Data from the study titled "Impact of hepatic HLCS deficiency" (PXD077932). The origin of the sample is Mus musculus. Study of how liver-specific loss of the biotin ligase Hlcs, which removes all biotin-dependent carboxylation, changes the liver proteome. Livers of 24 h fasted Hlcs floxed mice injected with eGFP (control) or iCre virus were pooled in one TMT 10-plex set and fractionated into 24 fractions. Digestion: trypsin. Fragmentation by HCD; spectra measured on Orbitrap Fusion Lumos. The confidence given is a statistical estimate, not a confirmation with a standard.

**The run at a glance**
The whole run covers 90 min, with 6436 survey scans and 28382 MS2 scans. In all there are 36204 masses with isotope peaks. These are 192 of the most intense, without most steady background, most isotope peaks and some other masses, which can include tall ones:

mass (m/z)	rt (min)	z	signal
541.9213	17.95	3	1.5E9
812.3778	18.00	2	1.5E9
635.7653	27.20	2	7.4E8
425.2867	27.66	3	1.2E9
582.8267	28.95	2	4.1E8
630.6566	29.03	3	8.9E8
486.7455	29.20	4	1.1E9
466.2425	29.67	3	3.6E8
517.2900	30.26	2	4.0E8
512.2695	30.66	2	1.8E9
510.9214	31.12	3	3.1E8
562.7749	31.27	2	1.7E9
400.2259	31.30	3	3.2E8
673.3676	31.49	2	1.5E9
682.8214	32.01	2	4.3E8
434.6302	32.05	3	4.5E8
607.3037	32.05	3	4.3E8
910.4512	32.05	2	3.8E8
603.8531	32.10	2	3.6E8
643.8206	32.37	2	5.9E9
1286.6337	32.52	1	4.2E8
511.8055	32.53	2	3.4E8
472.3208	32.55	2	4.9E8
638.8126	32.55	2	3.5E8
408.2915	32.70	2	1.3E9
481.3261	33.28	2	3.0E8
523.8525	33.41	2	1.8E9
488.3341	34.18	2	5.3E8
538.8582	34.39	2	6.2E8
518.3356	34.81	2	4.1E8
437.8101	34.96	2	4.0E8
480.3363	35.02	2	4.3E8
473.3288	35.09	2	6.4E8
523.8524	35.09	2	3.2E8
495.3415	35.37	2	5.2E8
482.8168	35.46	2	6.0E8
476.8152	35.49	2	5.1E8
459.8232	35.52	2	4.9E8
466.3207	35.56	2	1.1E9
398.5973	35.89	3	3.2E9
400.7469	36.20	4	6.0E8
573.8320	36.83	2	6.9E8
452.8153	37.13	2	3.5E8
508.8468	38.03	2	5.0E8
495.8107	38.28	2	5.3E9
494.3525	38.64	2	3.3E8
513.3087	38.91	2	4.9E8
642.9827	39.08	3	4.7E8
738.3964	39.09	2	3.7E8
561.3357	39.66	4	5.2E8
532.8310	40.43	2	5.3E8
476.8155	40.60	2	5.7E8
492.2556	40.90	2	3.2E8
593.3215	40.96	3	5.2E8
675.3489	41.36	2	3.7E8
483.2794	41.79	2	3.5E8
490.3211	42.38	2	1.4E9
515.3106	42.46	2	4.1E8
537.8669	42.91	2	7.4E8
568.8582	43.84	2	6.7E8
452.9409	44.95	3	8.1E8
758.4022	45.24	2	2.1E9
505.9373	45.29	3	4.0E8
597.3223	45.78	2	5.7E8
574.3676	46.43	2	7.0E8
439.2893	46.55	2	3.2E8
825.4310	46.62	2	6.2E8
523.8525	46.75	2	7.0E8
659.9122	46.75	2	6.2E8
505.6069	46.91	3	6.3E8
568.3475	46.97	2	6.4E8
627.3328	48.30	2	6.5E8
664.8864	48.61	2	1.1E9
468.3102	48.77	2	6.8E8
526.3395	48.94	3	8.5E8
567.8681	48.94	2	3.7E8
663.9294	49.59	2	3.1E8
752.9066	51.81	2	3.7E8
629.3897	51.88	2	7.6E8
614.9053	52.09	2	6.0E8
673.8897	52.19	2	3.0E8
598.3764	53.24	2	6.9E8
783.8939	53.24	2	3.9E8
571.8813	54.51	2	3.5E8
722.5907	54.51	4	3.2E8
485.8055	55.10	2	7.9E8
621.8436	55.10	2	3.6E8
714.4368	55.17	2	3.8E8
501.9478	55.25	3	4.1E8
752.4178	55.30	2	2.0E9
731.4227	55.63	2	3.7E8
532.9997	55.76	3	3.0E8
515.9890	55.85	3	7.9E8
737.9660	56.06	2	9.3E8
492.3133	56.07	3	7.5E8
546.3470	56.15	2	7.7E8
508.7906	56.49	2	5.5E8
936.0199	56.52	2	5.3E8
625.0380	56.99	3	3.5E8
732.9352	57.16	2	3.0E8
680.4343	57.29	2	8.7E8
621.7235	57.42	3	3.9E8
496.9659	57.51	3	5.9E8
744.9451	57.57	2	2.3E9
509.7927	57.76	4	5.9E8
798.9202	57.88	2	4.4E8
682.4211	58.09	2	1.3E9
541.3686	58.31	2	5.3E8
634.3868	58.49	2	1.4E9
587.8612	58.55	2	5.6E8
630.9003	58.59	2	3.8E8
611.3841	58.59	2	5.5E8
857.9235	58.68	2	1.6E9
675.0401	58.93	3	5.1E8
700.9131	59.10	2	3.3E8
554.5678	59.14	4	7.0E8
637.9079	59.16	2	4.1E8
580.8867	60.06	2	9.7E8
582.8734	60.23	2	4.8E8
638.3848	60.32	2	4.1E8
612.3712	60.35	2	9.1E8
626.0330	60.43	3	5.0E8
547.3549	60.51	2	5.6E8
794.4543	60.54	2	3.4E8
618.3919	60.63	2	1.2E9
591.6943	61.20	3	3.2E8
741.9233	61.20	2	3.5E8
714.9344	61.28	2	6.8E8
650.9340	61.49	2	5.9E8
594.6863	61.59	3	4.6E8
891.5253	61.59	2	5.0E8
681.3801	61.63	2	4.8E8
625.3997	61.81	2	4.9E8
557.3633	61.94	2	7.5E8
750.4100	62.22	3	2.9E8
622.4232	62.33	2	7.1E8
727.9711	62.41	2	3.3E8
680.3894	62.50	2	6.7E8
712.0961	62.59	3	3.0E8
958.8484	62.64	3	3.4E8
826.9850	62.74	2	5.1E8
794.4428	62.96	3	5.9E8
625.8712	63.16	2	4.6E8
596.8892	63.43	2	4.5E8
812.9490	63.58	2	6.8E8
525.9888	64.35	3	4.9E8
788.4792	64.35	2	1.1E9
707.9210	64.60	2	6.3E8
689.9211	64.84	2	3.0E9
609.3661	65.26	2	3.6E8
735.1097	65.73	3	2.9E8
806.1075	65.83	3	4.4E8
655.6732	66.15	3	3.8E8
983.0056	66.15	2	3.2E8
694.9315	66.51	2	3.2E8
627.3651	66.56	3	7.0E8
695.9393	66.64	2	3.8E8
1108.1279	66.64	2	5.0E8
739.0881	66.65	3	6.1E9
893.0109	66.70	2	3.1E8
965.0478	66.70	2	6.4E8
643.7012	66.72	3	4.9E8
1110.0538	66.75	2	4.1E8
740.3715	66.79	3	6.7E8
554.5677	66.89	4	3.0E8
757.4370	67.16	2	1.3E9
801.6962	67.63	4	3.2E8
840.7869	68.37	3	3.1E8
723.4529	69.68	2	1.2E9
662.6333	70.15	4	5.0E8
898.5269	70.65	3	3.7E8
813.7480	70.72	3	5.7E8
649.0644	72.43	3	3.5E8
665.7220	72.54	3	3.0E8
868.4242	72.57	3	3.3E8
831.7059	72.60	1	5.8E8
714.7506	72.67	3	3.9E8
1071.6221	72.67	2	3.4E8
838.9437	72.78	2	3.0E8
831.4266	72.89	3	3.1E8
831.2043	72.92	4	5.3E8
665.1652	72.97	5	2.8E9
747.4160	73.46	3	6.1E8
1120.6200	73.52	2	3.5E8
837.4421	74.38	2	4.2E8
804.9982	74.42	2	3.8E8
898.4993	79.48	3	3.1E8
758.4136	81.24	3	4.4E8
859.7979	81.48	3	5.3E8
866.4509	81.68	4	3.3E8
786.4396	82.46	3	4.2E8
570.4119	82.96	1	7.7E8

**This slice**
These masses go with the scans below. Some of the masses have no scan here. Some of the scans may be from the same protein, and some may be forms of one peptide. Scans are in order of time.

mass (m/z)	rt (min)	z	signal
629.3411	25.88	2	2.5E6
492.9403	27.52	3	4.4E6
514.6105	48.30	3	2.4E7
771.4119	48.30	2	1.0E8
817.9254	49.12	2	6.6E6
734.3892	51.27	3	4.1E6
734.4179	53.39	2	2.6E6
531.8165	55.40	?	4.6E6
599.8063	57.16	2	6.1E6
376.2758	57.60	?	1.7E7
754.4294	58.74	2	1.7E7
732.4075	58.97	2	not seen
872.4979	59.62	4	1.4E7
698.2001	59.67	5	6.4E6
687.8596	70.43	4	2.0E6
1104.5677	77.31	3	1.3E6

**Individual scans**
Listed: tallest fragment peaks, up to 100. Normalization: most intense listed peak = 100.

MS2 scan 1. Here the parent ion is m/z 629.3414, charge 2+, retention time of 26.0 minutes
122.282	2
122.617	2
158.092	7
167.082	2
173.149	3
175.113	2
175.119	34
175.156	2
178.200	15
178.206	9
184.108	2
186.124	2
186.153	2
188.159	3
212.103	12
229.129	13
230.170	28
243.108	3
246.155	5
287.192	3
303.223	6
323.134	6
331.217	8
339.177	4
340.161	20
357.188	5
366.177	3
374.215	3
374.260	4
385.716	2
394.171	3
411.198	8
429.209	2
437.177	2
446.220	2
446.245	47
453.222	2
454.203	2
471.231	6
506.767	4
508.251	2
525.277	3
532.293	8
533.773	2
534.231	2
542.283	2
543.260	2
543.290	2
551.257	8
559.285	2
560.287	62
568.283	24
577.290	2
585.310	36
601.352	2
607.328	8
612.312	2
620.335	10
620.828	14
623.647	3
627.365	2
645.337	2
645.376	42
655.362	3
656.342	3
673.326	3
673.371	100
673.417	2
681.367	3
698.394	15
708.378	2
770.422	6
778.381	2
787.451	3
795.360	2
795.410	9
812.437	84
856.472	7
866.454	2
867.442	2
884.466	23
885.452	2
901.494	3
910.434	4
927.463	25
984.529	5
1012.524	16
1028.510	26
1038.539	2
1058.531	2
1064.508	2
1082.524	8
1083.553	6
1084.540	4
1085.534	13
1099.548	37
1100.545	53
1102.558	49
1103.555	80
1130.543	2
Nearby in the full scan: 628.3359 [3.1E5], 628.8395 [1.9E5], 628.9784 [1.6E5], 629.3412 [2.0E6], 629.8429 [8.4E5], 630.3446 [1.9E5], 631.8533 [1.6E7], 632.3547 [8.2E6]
What each peak is: y1 175.119; y2 246.155; y3 374.215; y5 585.310; y6 698.394; y7 812.437; y8 927.463; b1 331.217; b2 446.245; b3 560.287; b4 673.371; b5 770.422; b6 884.466; b7 1012.524; b8 1083.553; y1-NH3 158.092; y2-NH3 229.129; y3-NH3 357.188; y4-NH3 471.231; y5-NH3 568.283; y6-NH3 681.367; y7-NH3 795.410; y8-NH3 910.434; b3-NH3 543.260; b4-H2O 655.362; b4-NH3 656.342; b6-H2O 866.454; b6-NH3 867.442; a1 303.223; a3 532.293; a4 645.376; a6 856.472; a7 984.529; precursor-H2O++ 620.335; precursor-NH3++ 620.828; int PN-CO 184.108; int PN 212.103; int NQ 243.108; int PNQ 340.161; int PNQA 411.198; intact tag 230.170
Possible peptides:
* [TMT6plex]-TDNLPNQAR, almost certain, 99%
Protein: Polypyrimidine tract-binding protein 3 (Ptbp3, Q8BHD7)

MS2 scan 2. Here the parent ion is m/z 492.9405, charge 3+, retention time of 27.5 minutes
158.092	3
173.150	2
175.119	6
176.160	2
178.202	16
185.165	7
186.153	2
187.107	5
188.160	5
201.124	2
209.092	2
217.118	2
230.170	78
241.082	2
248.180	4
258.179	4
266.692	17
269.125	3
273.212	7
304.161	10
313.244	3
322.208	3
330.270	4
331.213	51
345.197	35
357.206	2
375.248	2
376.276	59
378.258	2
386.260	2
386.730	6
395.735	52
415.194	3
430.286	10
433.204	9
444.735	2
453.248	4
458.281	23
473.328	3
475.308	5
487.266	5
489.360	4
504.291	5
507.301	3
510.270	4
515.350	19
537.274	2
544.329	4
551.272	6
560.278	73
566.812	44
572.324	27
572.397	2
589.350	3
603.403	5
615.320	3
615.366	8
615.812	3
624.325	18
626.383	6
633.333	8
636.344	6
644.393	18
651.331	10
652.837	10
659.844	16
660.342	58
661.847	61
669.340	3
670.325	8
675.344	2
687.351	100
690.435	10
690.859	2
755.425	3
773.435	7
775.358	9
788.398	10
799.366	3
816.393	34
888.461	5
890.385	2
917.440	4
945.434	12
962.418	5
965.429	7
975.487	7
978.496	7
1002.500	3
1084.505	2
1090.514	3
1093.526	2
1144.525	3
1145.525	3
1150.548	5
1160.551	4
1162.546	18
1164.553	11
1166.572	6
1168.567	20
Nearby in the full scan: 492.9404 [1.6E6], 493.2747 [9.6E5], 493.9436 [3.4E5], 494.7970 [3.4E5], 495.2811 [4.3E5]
What each peak is: y1 376.276; y2++ 266.692; y3++ 331.213; y4++ 395.735; y5++ 453.248; y6++ 510.270; y7++ 566.812; b1 345.197; b2 458.281; b3 572.324; b4 687.351; b5 816.393; b6 945.434; b7++ 551.272; y2-NH3 515.350; y2-NH3++ 258.179; y3-NH3 644.393; y3-H2O++ 322.208; y4-NH3 773.435; y4-H2O++ 386.730; y5-NH3 888.461; y5-NH3++ 444.735; y6-NH3 1002.500; b4-H2O 669.340; b4-NH3 670.325; b5-NH3 799.366; b7-NH3 1084.505; a2 430.286; a3 544.329; a5 788.398; a6 917.440; precursor-NH3+++ 487.266; int EER 415.194; intact tag 230.170
Possible peptides:
* [TMT6plex]-DLNDEERK[TMT6plex], almost certain, 99%
Protein: Ubiquitin conjugation factor E4 A (Ube4a, E9Q735)

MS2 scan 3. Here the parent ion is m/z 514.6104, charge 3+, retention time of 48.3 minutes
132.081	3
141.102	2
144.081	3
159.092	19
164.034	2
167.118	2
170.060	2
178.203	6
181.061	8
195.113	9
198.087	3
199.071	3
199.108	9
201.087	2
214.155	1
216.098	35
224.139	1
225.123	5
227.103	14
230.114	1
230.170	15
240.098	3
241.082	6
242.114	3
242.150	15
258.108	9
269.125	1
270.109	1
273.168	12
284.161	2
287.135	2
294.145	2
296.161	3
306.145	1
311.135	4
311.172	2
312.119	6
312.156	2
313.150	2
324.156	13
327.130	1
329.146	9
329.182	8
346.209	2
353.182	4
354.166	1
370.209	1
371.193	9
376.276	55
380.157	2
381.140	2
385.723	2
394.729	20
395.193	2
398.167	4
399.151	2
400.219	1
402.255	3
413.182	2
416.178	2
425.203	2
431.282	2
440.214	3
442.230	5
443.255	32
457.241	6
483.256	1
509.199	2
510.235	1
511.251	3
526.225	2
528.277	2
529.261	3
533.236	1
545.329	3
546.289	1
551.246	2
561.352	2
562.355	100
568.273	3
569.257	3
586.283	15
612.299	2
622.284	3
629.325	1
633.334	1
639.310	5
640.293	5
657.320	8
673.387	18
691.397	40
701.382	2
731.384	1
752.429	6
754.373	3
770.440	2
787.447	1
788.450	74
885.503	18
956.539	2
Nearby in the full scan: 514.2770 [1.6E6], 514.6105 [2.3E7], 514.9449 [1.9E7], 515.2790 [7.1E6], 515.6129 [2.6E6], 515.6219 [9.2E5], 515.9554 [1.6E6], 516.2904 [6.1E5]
What each peak is: y1 376.276; y2 562.355; y3 691.397; y4 788.450; y4++ 394.729; y5 885.503; y5++ 443.255; y6 956.539; b2 216.098; b3 329.182; b4 457.241; b5 586.283; b6 657.320; b7 754.373; y2-NH3 545.329; y2-NH3++ 273.168; y3-H2O 673.387; y4-H2O 770.440; y4-H2O++ 385.723; b2-H2O 198.087; b2-NH3 199.071; b3-H2O 311.172; b3-NH3 312.156; b4-NH3 440.214; b5-H2O 568.273; b5-NH3 569.257; b6-H2O 639.310; b6-NH3 640.293; a6 629.325; int PP-CO 167.118; int PP 195.113; int PE-CO 199.108; int EA 201.087; int QL-CO 214.155; int PE 227.103; int QE-CO 230.114; int QE-H2O 240.098; int QL 242.150; int QE 258.108; int PPE-H2O 306.145; int QEA-H2O 311.135; int PPE 324.156; int QEA 329.146; int LQE-H2O 353.182; int QLQ 370.209; int LQE 371.193; int EAPP 395.193; int PEW 413.182; int LQEA 442.230; int PPEW 510.235; W immonium 159.092; intact tag 230.170
Possible peptides:
* SQLQEAPPEWK[TMT6plex], almost certain, 99%
Protein: Fibrinogen alpha chain (Fga, E9PV24)

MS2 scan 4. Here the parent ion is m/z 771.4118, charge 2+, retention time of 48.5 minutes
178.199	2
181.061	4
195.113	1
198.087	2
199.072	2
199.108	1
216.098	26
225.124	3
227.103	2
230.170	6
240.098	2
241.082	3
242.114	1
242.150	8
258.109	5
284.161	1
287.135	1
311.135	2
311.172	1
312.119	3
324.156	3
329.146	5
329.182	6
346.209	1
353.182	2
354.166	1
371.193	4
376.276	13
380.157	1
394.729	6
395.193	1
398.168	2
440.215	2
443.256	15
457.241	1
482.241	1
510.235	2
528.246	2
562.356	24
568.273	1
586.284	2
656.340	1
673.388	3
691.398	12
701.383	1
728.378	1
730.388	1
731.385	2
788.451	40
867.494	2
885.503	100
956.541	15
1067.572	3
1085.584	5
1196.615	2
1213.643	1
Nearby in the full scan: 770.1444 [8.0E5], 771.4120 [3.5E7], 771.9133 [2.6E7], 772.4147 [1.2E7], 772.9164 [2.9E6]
Same neutral mass as scan 3, at another charge and at about the same time. The peaks in common include scan 3's b5, y1, y2, y3, y4, y5, y5++ and y6.
What each peak is: y1 376.276; y2 562.356; y3 691.398; y4 788.451; y5 885.503; y5++ 443.256; y6 956.541; y7 1085.584; y8 1213.643; b2 216.098; b3 329.182; b4 457.241; b5 586.284; y3-H2O 673.388; y5-H2O 867.494; y7-H2O 1067.572; y8-NH3 1196.615; b2-H2O 198.087; b2-NH3 199.072; b3-H2O 311.172; b4-NH3 440.215; b5-H2O 568.273; int PP 195.113; int PE-CO 199.108; int PE 227.103; int QE-H2O 240.098; int QL 242.150; int QE 258.109; int QEA-H2O 311.135; int PPE 324.156; int QEA 329.146; int LQE-H2O 353.182; int LQE 371.193; int EAPP 395.193; int PPEW 510.235; intact tag 230.170
Possible peptides:
* SQLQEAPPEWK[TMT6plex], almost certain, 99%
Protein: Fibrinogen alpha chain (Fga, E9PV24)

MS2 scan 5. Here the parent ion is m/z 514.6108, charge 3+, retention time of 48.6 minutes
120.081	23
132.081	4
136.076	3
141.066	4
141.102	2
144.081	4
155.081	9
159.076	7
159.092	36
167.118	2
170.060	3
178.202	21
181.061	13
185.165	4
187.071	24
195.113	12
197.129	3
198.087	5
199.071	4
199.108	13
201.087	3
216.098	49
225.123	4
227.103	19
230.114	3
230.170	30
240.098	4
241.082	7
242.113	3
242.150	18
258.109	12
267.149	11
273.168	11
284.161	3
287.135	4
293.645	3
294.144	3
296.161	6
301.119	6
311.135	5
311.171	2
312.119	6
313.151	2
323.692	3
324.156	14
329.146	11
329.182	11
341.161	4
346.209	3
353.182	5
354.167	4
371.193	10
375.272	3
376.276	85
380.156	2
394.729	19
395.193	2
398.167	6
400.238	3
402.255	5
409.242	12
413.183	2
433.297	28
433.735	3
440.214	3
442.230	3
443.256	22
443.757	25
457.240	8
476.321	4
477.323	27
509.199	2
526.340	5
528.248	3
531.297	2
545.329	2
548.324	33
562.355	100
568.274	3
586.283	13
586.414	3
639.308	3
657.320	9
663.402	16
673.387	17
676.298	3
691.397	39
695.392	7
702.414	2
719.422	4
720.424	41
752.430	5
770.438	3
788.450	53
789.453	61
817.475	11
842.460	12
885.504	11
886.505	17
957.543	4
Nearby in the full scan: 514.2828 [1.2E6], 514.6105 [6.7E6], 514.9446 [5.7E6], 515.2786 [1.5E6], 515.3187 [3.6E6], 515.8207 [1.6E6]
The same precursor as scan 3 and at about the same time. Recurring here: that scan's b6, y1, y2, y3, y4, y4++, y5 and y5++.
What each peak is: y1 376.276; y2 562.355; y3 691.397; y4 788.450; y4++ 394.729; y5 885.504; y5++ 443.256; b2 216.098; b3 329.182; b4 457.240; b5 586.283; b6 657.320; y2-NH3 545.329; y2-NH3++ 273.168; y3-H2O 673.387; y4-H2O 770.438; b2-H2O 198.087; b2-NH3 199.071; b3-H2O 311.171; b4-NH3 440.214; b5-H2O 568.274; b6-H2O 639.308; int PP-CO 167.118; int PP 195.113; int PE-CO 199.108; int EA 201.087; int PE 227.103; int QE-CO 230.114; int QE-H2O 240.098; int QL 242.150; int QE 258.109; int QEA-H2O 311.135; int PPE 324.156; int QEA 329.146; int LQE-H2O 353.182; int LQE 371.193; int EAPP 395.193; int PEW 413.183; int LQEA 442.230; W immonium 159.092; intact tag 230.170
Possible peptides:
* SQLQEAPPEWK[TMT6plex], almost certain, 99%
Protein: Fibrinogen alpha chain (Fga, E9PV24)

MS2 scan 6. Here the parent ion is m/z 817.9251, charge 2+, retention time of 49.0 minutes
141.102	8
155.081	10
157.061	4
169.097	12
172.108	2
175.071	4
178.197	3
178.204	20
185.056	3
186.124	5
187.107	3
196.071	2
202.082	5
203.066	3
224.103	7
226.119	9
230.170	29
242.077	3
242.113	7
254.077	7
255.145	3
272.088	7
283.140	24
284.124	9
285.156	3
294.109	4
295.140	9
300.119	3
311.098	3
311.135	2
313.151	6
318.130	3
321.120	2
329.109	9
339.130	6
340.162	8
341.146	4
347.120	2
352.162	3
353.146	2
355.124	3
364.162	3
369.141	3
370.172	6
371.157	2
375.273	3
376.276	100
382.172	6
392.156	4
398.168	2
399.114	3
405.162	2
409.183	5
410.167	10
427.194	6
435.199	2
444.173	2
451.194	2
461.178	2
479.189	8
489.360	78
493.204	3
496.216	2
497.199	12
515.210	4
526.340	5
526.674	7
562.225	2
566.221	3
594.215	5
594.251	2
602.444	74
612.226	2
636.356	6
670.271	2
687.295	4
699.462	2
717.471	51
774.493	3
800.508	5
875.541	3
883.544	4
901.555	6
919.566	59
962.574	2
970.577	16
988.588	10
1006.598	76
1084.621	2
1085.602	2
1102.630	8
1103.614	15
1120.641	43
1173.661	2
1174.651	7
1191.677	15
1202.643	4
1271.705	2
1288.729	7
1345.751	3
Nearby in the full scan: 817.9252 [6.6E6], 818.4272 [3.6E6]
What each peak is: y1 376.276; y2 489.360; y3 602.444; y4 717.471; y6 919.566; y7 1006.598; y8 1120.641; y9 1191.677; y10 1288.729; y11 1345.751; b2 203.066; b4 347.120; b5 444.173; b6 515.210; y4-H2O 699.462; y5-H2O 800.508; y6-H2O 901.555; y7-H2O 988.588; y8-H2O 1102.630; y8-NH3 1103.614; y9-H2O 1173.661; y9-NH3 1174.651; y10-NH3 1271.705; y10-NH3++ 636.356; b2-H2O 185.056; b3-H2O 272.088; b4-H2O 329.109; b6-H2O 497.199; b7-NH3 612.226; a2 175.071; int PA-CO 141.102; int GP 155.081; int PA 169.097; int NS 202.082; int SGP-H2O 224.103; int GPA 226.119; int SGP 242.113; int PAN 283.140; int TTD-H2O 300.119; int SGPA 313.151; int TTD 318.130; int GPAN 340.162; int PANS 370.172; int STTD 405.162; intact tag 230.170
Possible peptides:
* DSSGPANSTTDLLK[TMT6plex], almost certain, 99%
Protein: Tensin-1 (Tns1, E9Q0S6)

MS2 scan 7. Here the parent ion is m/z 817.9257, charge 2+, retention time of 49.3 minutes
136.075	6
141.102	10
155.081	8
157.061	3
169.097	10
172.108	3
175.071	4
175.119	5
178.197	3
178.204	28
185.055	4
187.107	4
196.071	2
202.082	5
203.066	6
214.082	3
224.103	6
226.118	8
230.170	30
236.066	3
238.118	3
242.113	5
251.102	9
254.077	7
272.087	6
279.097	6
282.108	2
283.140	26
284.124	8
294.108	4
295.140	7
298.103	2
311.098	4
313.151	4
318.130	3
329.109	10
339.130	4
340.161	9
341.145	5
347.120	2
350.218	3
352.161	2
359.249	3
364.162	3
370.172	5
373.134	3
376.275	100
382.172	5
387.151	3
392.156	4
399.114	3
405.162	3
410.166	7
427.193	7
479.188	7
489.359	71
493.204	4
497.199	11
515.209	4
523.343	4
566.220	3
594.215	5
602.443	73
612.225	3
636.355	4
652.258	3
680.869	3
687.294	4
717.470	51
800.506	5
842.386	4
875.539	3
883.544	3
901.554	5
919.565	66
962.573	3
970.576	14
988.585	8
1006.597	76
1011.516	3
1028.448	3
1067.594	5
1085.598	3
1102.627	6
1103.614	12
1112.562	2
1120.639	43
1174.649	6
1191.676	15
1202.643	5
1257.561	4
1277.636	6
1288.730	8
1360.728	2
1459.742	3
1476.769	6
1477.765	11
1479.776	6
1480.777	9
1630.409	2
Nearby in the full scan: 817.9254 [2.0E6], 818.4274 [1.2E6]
Same precursor as scan 6 and at about the same time. Recurring here: scan 6's y2, y3, y4, y6, y7, y8, y9 and y10.
What each peak is: y1 376.275; y2 489.359; y3 602.443; y4 717.470; y6 919.565; y7 1006.597; y8 1120.639; y9 1191.676; y10 1288.730; b2 203.066; b4 347.120; b6 515.209; y1-NH3 359.249; y5-H2O 800.506; y6-H2O 901.554; y7-H2O 988.585; y8-H2O 1102.627; y8-NH3 1103.614; y9-NH3 1174.649; y10-NH3++ 636.355; b2-H2O 185.055; b3-H2O 272.087; b4-H2O 329.109; b6-H2O 497.199; b7-NH3 612.225; a2 175.071; int PA-CO 141.102; int GP 155.081; int PA 169.097; int NS 202.082; int SGP-H2O 224.103; int GPA 226.118; int SGP 242.113; int PAN 283.140; int SGPA 313.151; int TTD 318.130; int GPAN 340.161; int PANS 370.172; int STTD 405.162; intact tag 230.170
Possible peptides:
* DSSGPANSTTDLLK[TMT6plex], almost certain, 99%
Protein: Tensin-1 (Tns1, E9Q0S6)

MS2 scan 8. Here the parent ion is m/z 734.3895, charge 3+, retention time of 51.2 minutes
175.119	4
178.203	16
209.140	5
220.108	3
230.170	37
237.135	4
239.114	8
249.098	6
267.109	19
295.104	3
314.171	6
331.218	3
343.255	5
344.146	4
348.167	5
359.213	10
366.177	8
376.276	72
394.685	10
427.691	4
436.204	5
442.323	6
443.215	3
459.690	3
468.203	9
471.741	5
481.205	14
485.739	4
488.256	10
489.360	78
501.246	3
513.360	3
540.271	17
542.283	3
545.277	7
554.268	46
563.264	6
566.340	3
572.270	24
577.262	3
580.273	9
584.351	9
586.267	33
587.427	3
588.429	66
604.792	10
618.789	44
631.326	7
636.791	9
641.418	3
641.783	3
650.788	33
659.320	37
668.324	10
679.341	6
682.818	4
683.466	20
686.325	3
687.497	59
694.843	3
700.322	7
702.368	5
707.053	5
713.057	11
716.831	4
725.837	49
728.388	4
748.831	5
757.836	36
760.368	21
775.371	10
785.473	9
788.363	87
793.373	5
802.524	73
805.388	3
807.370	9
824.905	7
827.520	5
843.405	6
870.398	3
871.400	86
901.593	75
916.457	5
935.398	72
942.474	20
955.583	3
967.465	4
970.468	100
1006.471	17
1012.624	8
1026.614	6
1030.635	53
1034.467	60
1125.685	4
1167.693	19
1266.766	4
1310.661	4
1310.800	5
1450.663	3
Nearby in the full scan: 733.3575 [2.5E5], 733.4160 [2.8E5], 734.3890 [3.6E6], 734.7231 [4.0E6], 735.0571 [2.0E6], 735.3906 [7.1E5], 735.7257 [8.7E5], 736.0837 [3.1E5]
What each peak is: y1 376.276; y2 489.360; y3 588.429; y4 687.497; y5 802.524; y6 901.593; y7 1030.635; y8 1167.693; y8++ 584.351; y9 1266.766; b1 359.213; b2 488.256; b3 545.277; b4 659.320; b5 788.363; b6 935.398; b7 1034.467; b8++ 586.267; b9++ 650.788; b10++ 700.322; b11++ 757.836; b12++ 807.370; y7-H2O 1012.624; b6-CH4SO 871.400; b7-CH4SO 970.468; b8-H2O++ 577.262; b9-H2O++ 641.783; b11-CH4SO 1450.663; b11-H2O++ 748.831; a1 331.218; a4 631.326; a5 760.368; a7 1006.471; precursor-CH4SO+++ 713.057; precursor-H2O+++ 728.388; int VH-CO 209.140; int VH 237.135; int HE-CO 239.114; int HE-H2O 249.098; int HE 267.109; int VDV 314.171; int EVD 344.146; int VHE-H2O 348.167; int VHE 366.177; int EVDV 443.215; int HEVD 481.205; intact tag 230.170
Possible peptides:
* [TMT6plex]-EEGNEM[Oxidation]VHEVDVVIK[TMT6plex], almost certain, 99%
Protein: Coagulation factor X (F10, O88947)
Another precursor seems to contribute: [TMT6plex]-LVAQGSPPLK[TMT6plex], charge 2, m/z 734.47; its peaks: b2 442.323; b3 513.360; b4 641.418; y4 683.466; b6 785.473; y6 827.520; y7 955.583; y8 1026.614; y9 1125.685

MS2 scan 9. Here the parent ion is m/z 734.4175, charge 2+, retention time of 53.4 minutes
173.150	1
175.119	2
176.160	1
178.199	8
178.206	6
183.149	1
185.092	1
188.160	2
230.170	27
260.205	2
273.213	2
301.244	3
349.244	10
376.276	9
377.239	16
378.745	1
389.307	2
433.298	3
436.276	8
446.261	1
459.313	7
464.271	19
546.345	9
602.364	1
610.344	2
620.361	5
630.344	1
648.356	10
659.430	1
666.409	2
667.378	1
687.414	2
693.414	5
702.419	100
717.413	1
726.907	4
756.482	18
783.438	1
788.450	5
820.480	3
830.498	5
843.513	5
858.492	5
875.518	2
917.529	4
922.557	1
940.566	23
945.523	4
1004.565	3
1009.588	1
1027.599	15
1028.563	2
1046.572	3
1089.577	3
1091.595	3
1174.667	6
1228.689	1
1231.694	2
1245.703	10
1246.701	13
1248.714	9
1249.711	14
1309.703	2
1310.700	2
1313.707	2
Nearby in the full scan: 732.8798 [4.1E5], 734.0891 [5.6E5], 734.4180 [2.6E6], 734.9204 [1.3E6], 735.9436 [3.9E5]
What each peak is: y1 376.276; y3 610.344; y5 820.480; y7 1004.565; y8 1091.595; b1 377.239; b2 464.271; b4 648.356; b6 858.492; b7 945.523; y2-CH4SO 459.313; y3-CH4SO 546.345; y4-CH4SO 659.430; y5-CH4SO 756.482; y6-CH4SO 843.513; y7-CH4SO 940.566; y8-CH4SO 1027.599; b2-H2O 446.261; b4-H2O 630.344; b8-CH4SO 1028.563; a1 349.244; a2 436.276; a4 620.361; a6 830.498; a7 917.529; precursor-CH4SO++ 702.419; intact tag 230.170
Possible peptides:
* [TMT6plex]-FSPSPLSM[Oxidation]K[TMT6plex], almost certain, 99%
Protein: [Pyruvate dehydrogenase (acetyl-transferring)] kinase isozyme 2, mitochondrial (Pdk2, Q9JK42) (or a close relative)

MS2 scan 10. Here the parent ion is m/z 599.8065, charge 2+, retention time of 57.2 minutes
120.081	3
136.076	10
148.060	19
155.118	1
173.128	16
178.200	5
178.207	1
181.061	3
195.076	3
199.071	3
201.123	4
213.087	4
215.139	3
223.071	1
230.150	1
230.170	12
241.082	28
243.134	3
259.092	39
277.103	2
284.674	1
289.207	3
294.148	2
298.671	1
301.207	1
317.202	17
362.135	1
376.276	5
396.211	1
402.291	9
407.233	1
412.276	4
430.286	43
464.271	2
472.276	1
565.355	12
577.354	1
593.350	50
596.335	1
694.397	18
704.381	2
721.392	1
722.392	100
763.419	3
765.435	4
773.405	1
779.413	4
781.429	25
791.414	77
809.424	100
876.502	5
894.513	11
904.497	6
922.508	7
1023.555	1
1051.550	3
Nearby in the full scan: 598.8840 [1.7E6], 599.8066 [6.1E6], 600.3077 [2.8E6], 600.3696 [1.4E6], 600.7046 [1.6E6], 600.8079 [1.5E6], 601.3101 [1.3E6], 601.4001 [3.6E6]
What each peak is: y1 148.060; y2 277.103; b1 317.202; b2 430.286; b3 593.350; b4 722.392; b5 809.424; b6 922.508; b7 1051.550; y2-H2O 259.092; b2-H2O 412.276; b4-H2O 704.381; b5-H2O 791.414; b6-H2O 904.497; a1 289.207; a2 402.291; a3 565.355; a4 694.397; a5 781.429; a6 894.513; a7 1023.555; int SI-CO 173.128; int SI 201.123; int IE-CO 215.139; int IE 243.134; Y immonium 136.076; intact tag 230.170
Possible peptides:
* [TMT6plex]-SLYESIEE, almost certain, 99%
Protein: Long-chain-fatty-acid--CoA ligase 5 (Acsl5, Q8JZR0)

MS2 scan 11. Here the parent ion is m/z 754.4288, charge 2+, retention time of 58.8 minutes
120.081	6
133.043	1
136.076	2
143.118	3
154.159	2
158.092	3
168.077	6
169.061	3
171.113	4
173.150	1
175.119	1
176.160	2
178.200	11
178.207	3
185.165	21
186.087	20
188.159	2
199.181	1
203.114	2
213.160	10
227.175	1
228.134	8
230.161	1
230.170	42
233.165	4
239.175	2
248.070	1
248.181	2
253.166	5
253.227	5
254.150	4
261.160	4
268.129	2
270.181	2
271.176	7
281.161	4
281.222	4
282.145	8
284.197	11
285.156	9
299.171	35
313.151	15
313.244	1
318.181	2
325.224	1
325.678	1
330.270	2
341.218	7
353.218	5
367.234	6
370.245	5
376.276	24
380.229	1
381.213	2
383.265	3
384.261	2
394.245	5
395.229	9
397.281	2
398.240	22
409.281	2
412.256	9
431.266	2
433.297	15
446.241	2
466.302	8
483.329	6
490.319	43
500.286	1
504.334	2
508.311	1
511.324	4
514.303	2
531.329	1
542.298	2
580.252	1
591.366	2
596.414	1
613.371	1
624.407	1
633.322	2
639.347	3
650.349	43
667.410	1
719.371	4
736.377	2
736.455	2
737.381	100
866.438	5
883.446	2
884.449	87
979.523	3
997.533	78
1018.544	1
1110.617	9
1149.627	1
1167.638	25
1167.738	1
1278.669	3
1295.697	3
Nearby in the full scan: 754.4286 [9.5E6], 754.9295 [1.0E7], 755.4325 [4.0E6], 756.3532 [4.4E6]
What each peak is: y1 376.276; y2 433.297; y3 490.319; y4 650.349; y5 737.381; y6 884.449; y7 997.533; y8 1110.617; y9 1167.638; y10 1295.697; b2 213.160; b3 341.218; b4 398.240; b5 511.324; b6 624.407; b9 1018.544; y4-NH3 633.322; y5-H2O 719.371; y6-H2O 866.438; y7-H2O 979.523; y9-H2O 1149.627; y10-NH3 1278.669; y10-H2O++ 639.347; b4-H2O 380.229; b4-NH3 381.213; a2 185.165; a4 370.245; a5 483.329; a6 596.414; int GI-CO 143.118; int QG-CO 158.092; int GI 171.113; int QG 186.087; int IL-CO 199.181; int IL 227.175; int VQ 228.134; int LF-CO 233.165; int SC[Carbamidomethyl] 248.070; int LF 261.160; int GIL 284.197; int VQG 285.156; int QGI 299.171; int QGIL 412.256; int GILF 431.266; F immonium 120.081; C(cam) immonium 133.043; intact tag 230.170
Possible peptides:
* LVQGILFSC[Carbamidomethyl]GGK[TMT6plex], almost certain, 99%
Protein: Long-chain-fatty-acid--CoA ligase 5 (Acsl5, Q8JZR0)

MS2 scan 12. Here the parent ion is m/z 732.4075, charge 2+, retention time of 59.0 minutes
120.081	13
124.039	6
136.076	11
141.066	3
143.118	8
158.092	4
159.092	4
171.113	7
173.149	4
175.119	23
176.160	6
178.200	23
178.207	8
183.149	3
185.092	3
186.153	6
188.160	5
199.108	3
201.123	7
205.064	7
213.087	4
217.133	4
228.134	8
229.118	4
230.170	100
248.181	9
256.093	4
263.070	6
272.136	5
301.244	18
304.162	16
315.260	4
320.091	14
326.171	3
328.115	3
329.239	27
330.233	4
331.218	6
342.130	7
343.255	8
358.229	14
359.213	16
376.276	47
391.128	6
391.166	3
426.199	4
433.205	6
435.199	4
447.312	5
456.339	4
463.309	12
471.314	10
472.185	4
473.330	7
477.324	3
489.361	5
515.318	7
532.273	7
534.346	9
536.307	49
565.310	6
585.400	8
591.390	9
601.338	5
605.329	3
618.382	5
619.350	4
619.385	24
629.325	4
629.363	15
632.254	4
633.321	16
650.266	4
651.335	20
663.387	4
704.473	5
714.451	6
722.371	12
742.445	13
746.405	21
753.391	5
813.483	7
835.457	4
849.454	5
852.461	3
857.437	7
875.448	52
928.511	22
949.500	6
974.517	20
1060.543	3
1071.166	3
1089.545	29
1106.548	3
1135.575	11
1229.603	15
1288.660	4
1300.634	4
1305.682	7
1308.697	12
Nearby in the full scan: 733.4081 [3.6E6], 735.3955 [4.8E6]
What each peak is: y1 376.276; y2 536.307; y3 651.335; y4 722.371; y5 835.457; y6 949.500; y7 1135.575; b1 329.239; b2 515.318; b3 629.363; b4 742.445; b5 813.483; b6 928.511; y3-H2O 633.321; a1 301.244; a4 714.451; W immonium 159.092; intact tag 230.170
Possible peptides:
* [TMT6plex]-VWNLAN[Deamidated]C[Carbamidomethyl]K[TMT6plex], almost certain, 99%
Protein: Small ribosomal subunit protein RACK1 (Rack1, P68040)

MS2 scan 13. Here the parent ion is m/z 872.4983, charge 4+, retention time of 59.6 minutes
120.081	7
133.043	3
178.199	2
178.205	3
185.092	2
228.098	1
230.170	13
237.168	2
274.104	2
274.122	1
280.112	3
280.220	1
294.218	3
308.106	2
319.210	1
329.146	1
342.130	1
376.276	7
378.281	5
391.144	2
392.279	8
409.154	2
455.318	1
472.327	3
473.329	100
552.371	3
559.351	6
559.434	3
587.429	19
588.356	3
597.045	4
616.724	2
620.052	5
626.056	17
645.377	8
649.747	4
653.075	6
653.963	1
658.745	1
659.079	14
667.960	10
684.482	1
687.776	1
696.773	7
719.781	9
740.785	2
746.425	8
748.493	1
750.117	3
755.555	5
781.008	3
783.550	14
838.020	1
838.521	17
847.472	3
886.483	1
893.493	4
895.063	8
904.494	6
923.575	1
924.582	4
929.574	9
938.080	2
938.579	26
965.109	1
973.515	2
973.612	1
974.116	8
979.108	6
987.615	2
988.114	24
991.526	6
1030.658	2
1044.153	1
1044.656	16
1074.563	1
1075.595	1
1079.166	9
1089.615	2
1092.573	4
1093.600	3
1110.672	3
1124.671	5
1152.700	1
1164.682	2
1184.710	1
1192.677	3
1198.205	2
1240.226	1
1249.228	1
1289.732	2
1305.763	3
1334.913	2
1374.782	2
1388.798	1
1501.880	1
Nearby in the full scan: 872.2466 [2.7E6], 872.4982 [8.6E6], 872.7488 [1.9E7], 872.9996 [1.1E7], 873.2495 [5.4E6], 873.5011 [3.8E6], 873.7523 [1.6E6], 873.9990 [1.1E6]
What each peak is: y1 376.276; y2 473.329; y2++ 237.168; y3 588.356; y4 645.377; y5 746.425; y6 847.472; y7 904.494; y8 991.526; y9 1092.573; b1 587.429; b1++ 294.218; b2 684.482; b3 783.550; b3++ 392.279; b6 1334.913; b6++ 667.960; b8++ 781.008; b9++ 838.521; b9+++ 559.351; b10++ 895.063; b10+++ 597.045; b11++ 938.579; b11+++ 626.056; b12++ 988.114; b12+++ 659.079; b13++ 1044.656; b13+++ 696.773; b14++ 1124.671; b14+++ 750.117; b15++ 1198.205; y2-H2O 455.318; y7-H2O 886.483; y8-H2O 973.515; y9-H2O 1074.563; b11-H2O++ 929.574; b12-H2O++ 979.108; b16-NH3++ 1240.226; a1 559.434; a3 755.555; int TGD 274.104; int IC[Carbamidomethyl] 274.122; int C[Carbamidomethyl]F-CO 280.112; int C[Carbamidomethyl]F 308.106; int PED 342.130; int C[Carbamidomethyl]FT-H2O 391.144; int C[Carbamidomethyl]FT 409.154; int PPK[TMT6plex] 552.371; int PVPPK[TMT6plex] 748.493; int PPK[TMT6plex]PED 893.493; F immonium 120.081; C(cam) immonium 133.043; intact tag 230.170
Possible peptides:
* [TMT6plex]-K[TMT6plex]PVPPK[TMT6plex]PEDLSVIC[Carbamidomethyl]FTSGTTGDPK[TMT6plex], almost certain, 99%
Protein: Long-chain-fatty-acid--CoA ligase 5 (Acsl5, Q8JZR0)

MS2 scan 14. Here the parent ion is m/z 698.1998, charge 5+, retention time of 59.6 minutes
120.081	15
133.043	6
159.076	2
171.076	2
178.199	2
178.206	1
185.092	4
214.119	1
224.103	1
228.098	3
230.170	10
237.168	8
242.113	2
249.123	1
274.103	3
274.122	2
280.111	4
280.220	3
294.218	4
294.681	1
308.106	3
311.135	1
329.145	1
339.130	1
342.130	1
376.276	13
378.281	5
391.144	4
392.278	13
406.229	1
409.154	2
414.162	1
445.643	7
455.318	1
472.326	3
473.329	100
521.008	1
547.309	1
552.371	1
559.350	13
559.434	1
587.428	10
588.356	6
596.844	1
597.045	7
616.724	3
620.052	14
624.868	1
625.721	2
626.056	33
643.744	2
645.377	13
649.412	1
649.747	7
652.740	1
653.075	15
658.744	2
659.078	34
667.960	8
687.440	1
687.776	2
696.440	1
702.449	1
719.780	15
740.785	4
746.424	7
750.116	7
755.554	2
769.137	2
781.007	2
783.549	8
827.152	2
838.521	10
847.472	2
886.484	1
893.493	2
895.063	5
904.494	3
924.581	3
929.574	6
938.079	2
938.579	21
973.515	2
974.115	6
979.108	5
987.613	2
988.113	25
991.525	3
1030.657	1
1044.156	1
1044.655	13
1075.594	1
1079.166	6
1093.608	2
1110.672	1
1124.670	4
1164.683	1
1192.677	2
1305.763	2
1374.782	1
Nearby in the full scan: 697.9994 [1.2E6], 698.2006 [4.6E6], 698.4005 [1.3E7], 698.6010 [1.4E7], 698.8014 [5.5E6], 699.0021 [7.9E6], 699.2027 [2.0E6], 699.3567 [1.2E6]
The same neutral mass as scan 13, at another charge and at about the same time. The peaks in common include that scan's y2, y2++, y3, y4, y5, y6, y7 and y8.
What each peak is: y1 376.276; y2 473.329; y2++ 237.168; y3 588.356; y3++ 294.681; y4 645.377; y5 746.424; y6 847.472; y7 904.494; y8 991.525; b1 587.428; b1++ 294.218; b3 783.549; b3++ 392.278; b6++ 667.960; b6+++ 445.643; b8++ 781.007; b8+++ 521.008; b9++ 838.521; b9+++ 559.350; b10++ 895.063; b10+++ 597.045; b11++ 938.579; b11+++ 626.056; b12++ 988.113; b12+++ 659.078; b13++ 1044.655; b14++ 1124.670; b14+++ 750.116; y2-H2O 455.318; y7-H2O 886.484; y8-H2O 973.515; b11-H2O++ 929.574; b12-H2O++ 979.108; a1 559.434; a3 755.554; int GT 159.076; int FT 249.123; int TGD 274.103; int IC[Carbamidomethyl] 274.122; int C[Carbamidomethyl]F-CO 280.111; int C[Carbamidomethyl]F 308.106; int PED 342.130; int C[Carbamidomethyl]FT-H2O 391.144; int C[Carbamidomethyl]FT 409.154; int PPK[TMT6plex] 552.371; int PPK[TMT6plex]PED 893.493; F immonium 120.081; C(cam) immonium 133.043; intact tag 230.170
Possible peptides:
* [TMT6plex]-K[TMT6plex]PVPPK[TMT6plex]PEDLSVIC[Carbamidomethyl]FTSGTTGDPK[TMT6plex], almost certain, 99%
Protein: Long-chain-fatty-acid--CoA ligase 5 (Acsl5, Q8JZR0)

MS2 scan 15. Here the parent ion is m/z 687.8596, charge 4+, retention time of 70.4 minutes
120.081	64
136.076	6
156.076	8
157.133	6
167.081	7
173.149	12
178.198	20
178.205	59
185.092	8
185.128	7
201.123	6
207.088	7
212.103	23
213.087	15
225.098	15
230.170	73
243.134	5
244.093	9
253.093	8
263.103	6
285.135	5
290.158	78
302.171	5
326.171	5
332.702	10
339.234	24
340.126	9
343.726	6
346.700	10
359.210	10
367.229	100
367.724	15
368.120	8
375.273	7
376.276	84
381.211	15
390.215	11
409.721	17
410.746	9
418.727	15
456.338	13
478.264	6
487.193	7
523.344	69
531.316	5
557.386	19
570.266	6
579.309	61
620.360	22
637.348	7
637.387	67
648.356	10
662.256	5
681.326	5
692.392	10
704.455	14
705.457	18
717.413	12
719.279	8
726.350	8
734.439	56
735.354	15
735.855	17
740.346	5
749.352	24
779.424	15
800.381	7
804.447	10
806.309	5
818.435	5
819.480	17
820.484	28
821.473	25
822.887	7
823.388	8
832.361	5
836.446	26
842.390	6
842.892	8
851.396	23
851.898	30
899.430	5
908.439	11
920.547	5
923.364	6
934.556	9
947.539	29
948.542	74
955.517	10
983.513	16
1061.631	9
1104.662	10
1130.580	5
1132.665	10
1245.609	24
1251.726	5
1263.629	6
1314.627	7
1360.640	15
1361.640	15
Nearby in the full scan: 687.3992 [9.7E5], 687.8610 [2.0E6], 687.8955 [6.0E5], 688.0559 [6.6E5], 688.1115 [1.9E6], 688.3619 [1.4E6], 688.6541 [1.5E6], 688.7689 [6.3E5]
What each peak is: y1 376.276; y2 523.344; y3 637.387; y4 734.439; y4++ 367.724; y5 821.473; y6 934.556; y8 1104.662; y9 1251.726; b1 367.229; b3 579.309; b3++ 290.158; b4 692.392; b4++ 346.700; b5 779.424; b5++ 390.215; b6 836.446; b6++ 418.727; b7 983.513; b8 1130.580; b9 1245.609; b10 1360.640; b11++ 749.352; b12++ 822.887; b13++ 851.396; y3-NH3 620.360; y4-NH3 717.413; y4-NH3++ 359.210; y5-NH3 804.447; b5-H2O++ 381.211; b6-H2O 818.435; b6-H2O++ 409.721; b11-H2O++ 740.346; b13-H2O++ 842.390; b14-NH3++ 899.430; a1 339.234; a7 955.517; int SP-H2O 167.081; int SP 185.092; int LS 201.123; int PN 212.103; int PD 213.087; int N[Deamidated]H-CO 225.098; int N[Deamidated]H 253.093; int FD 263.103; int HF 285.135; int PDL 326.171; int DN[Deamidated]H 368.120; F immonium 120.081; intact tag 230.170; b12++ isotope 823.388; b13-H2O++ isotope 842.892; b13++ isotope 851.898; b10 isotope 1361.640
Possible peptides:
* [TMT6plex]-HPDLSGFFDN[Deamidated]HFGLISPNFK[TMT6plex], almost certain, 98%
Protein: Fibrinogen alpha chain (Fga, E9PV24)

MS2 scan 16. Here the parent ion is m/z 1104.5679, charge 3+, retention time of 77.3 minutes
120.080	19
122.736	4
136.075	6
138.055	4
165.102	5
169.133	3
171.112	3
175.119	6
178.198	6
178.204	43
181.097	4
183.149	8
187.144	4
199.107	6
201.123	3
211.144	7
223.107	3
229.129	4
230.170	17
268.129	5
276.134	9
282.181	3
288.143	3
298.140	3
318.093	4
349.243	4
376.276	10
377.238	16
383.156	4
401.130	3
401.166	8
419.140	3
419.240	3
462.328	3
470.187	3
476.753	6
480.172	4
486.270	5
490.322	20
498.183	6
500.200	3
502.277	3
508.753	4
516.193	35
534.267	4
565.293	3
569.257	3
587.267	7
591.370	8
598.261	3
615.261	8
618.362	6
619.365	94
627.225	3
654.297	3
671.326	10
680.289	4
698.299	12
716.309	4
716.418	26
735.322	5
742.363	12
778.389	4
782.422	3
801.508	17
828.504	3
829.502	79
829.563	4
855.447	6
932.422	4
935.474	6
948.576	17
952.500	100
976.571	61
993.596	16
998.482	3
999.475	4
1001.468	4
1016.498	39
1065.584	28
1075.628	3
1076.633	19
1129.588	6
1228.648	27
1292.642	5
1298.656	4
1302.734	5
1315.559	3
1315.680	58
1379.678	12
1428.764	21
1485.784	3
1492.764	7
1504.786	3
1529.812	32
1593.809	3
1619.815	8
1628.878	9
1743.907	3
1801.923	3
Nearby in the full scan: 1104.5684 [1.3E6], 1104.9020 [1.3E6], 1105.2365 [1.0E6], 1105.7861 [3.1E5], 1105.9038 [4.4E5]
What each peak is: y1 175.119; y4 598.261; y5 735.322; y8 1016.498; y8++ 508.753; y9 1129.588; y9++ 565.293; y10 1292.642; y11 1379.678; y12 1492.764; y13 1593.809; b1 377.238; b2 490.322; b3 619.365; b4 716.418; b5 829.502; b6 976.571; b9 1302.734; b11 1504.786; b12 1619.815; y4-CH4SO 534.267; y5-CH4SO 671.326; y6-CH4SO 742.363; y7-CH4SO 855.447; y8-CH4SO 952.500; y8-H2O 998.482; y8-NH3 999.475; y8-CH4SO++ 476.753; y9-CH4SO 1065.584; y10-CH4SO 1228.648; y11-CH4SO 1315.680; y12-CH4SO 1428.764; y13-CH4SO 1529.812; y14-CH4SO 1628.878; y15-CH4SO 1743.907; b14-H2O 1801.923; a1 349.243; a2 462.328; a3 591.370; a5 801.508; a6 948.576; int PLA 282.181; int SDD 318.093; int PTSD 401.166; int TSDD 419.140; int PLAH 419.240; int PIFQ 486.270; int PTSDD 516.193; int PTSDDV 615.261; F immonium 120.080; Y immonium 136.075; intact tag 230.170
Possible peptides:
* [TMT6plex]-FLEPIFQPTSDDVTISYLPLAHM[Oxidation]FER, almost certain, 99%
Protein: Long-chain-fatty-acid--CoA ligase 5 (Acsl5, Q8JZR0)

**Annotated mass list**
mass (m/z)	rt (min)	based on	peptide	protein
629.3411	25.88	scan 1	[TMT6plex]-TDNLPNQAR	Ptbp3
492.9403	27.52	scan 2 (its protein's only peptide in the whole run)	[TMT6plex]-DLNDEERK[TMT6plex]	Ube4a (rests on one peptide)
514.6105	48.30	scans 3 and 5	SQLQEAPPEWK[TMT6plex]	Fga
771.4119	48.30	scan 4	SQLQEAPPEWK[TMT6plex]	Fga
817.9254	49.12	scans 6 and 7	DSSGPANSTTDLLK[TMT6plex]	Tns1
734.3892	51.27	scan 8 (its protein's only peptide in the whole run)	[TMT6plex]-EEGNEM[Oxidation]VHEVDVVIK[TMT6plex]	F10 (rests on one peptide)
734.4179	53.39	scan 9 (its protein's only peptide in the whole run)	[TMT6plex]-FSPSPLSM[Oxidation]K[TMT6plex]	Pdk2 (or a close relative) (rests on one peptide)
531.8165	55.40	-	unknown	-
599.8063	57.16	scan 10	[TMT6plex]-SLYESIEE	Acsl5
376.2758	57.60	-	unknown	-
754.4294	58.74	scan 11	LVQGILFSC[Carbamidomethyl]GGK[TMT6plex]	Acsl5
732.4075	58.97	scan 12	[TMT6plex]-VWNLAN[Deamidated]C[Carbamidomethyl]K[TMT6plex]	Rack1
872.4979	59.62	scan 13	[TMT6plex]-K[TMT6plex]PVPPK[TMT6plex]PEDLSVIC[Carbamidomethyl]FTSGTTGDPK[TMT6plex]	Acsl5
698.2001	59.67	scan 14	[TMT6plex]-K[TMT6plex]PVPPK[TMT6plex]PEDLSVIC[Carbamidomethyl]FTSGTTGDPK[TMT6plex]	Acsl5
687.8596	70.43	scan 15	[TMT6plex]-HPDLSGFFDN[Deamidated]HFGLISPNFK[TMT6plex]	Fga
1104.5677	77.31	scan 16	[TMT6plex]-FLEPIFQPTSDDVTISYLPLAHM[Oxidation]FER	Acsl5

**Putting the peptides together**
- Scans 3, 4, 5 and 15: 2 peptides of Fibrinogen alpha chain (Fga, E9PV24). These scans cover residues 240-250 and 461-480 of its 789 residues.
- Scans 10, 11, 13, 14 and 16: 4 peptides of Long-chain-fatty-acid--CoA ligase 5 (Acsl5, Q8JZR0). These scans cover residues 246-269, 288-325 and 676-683 of its 683 residues.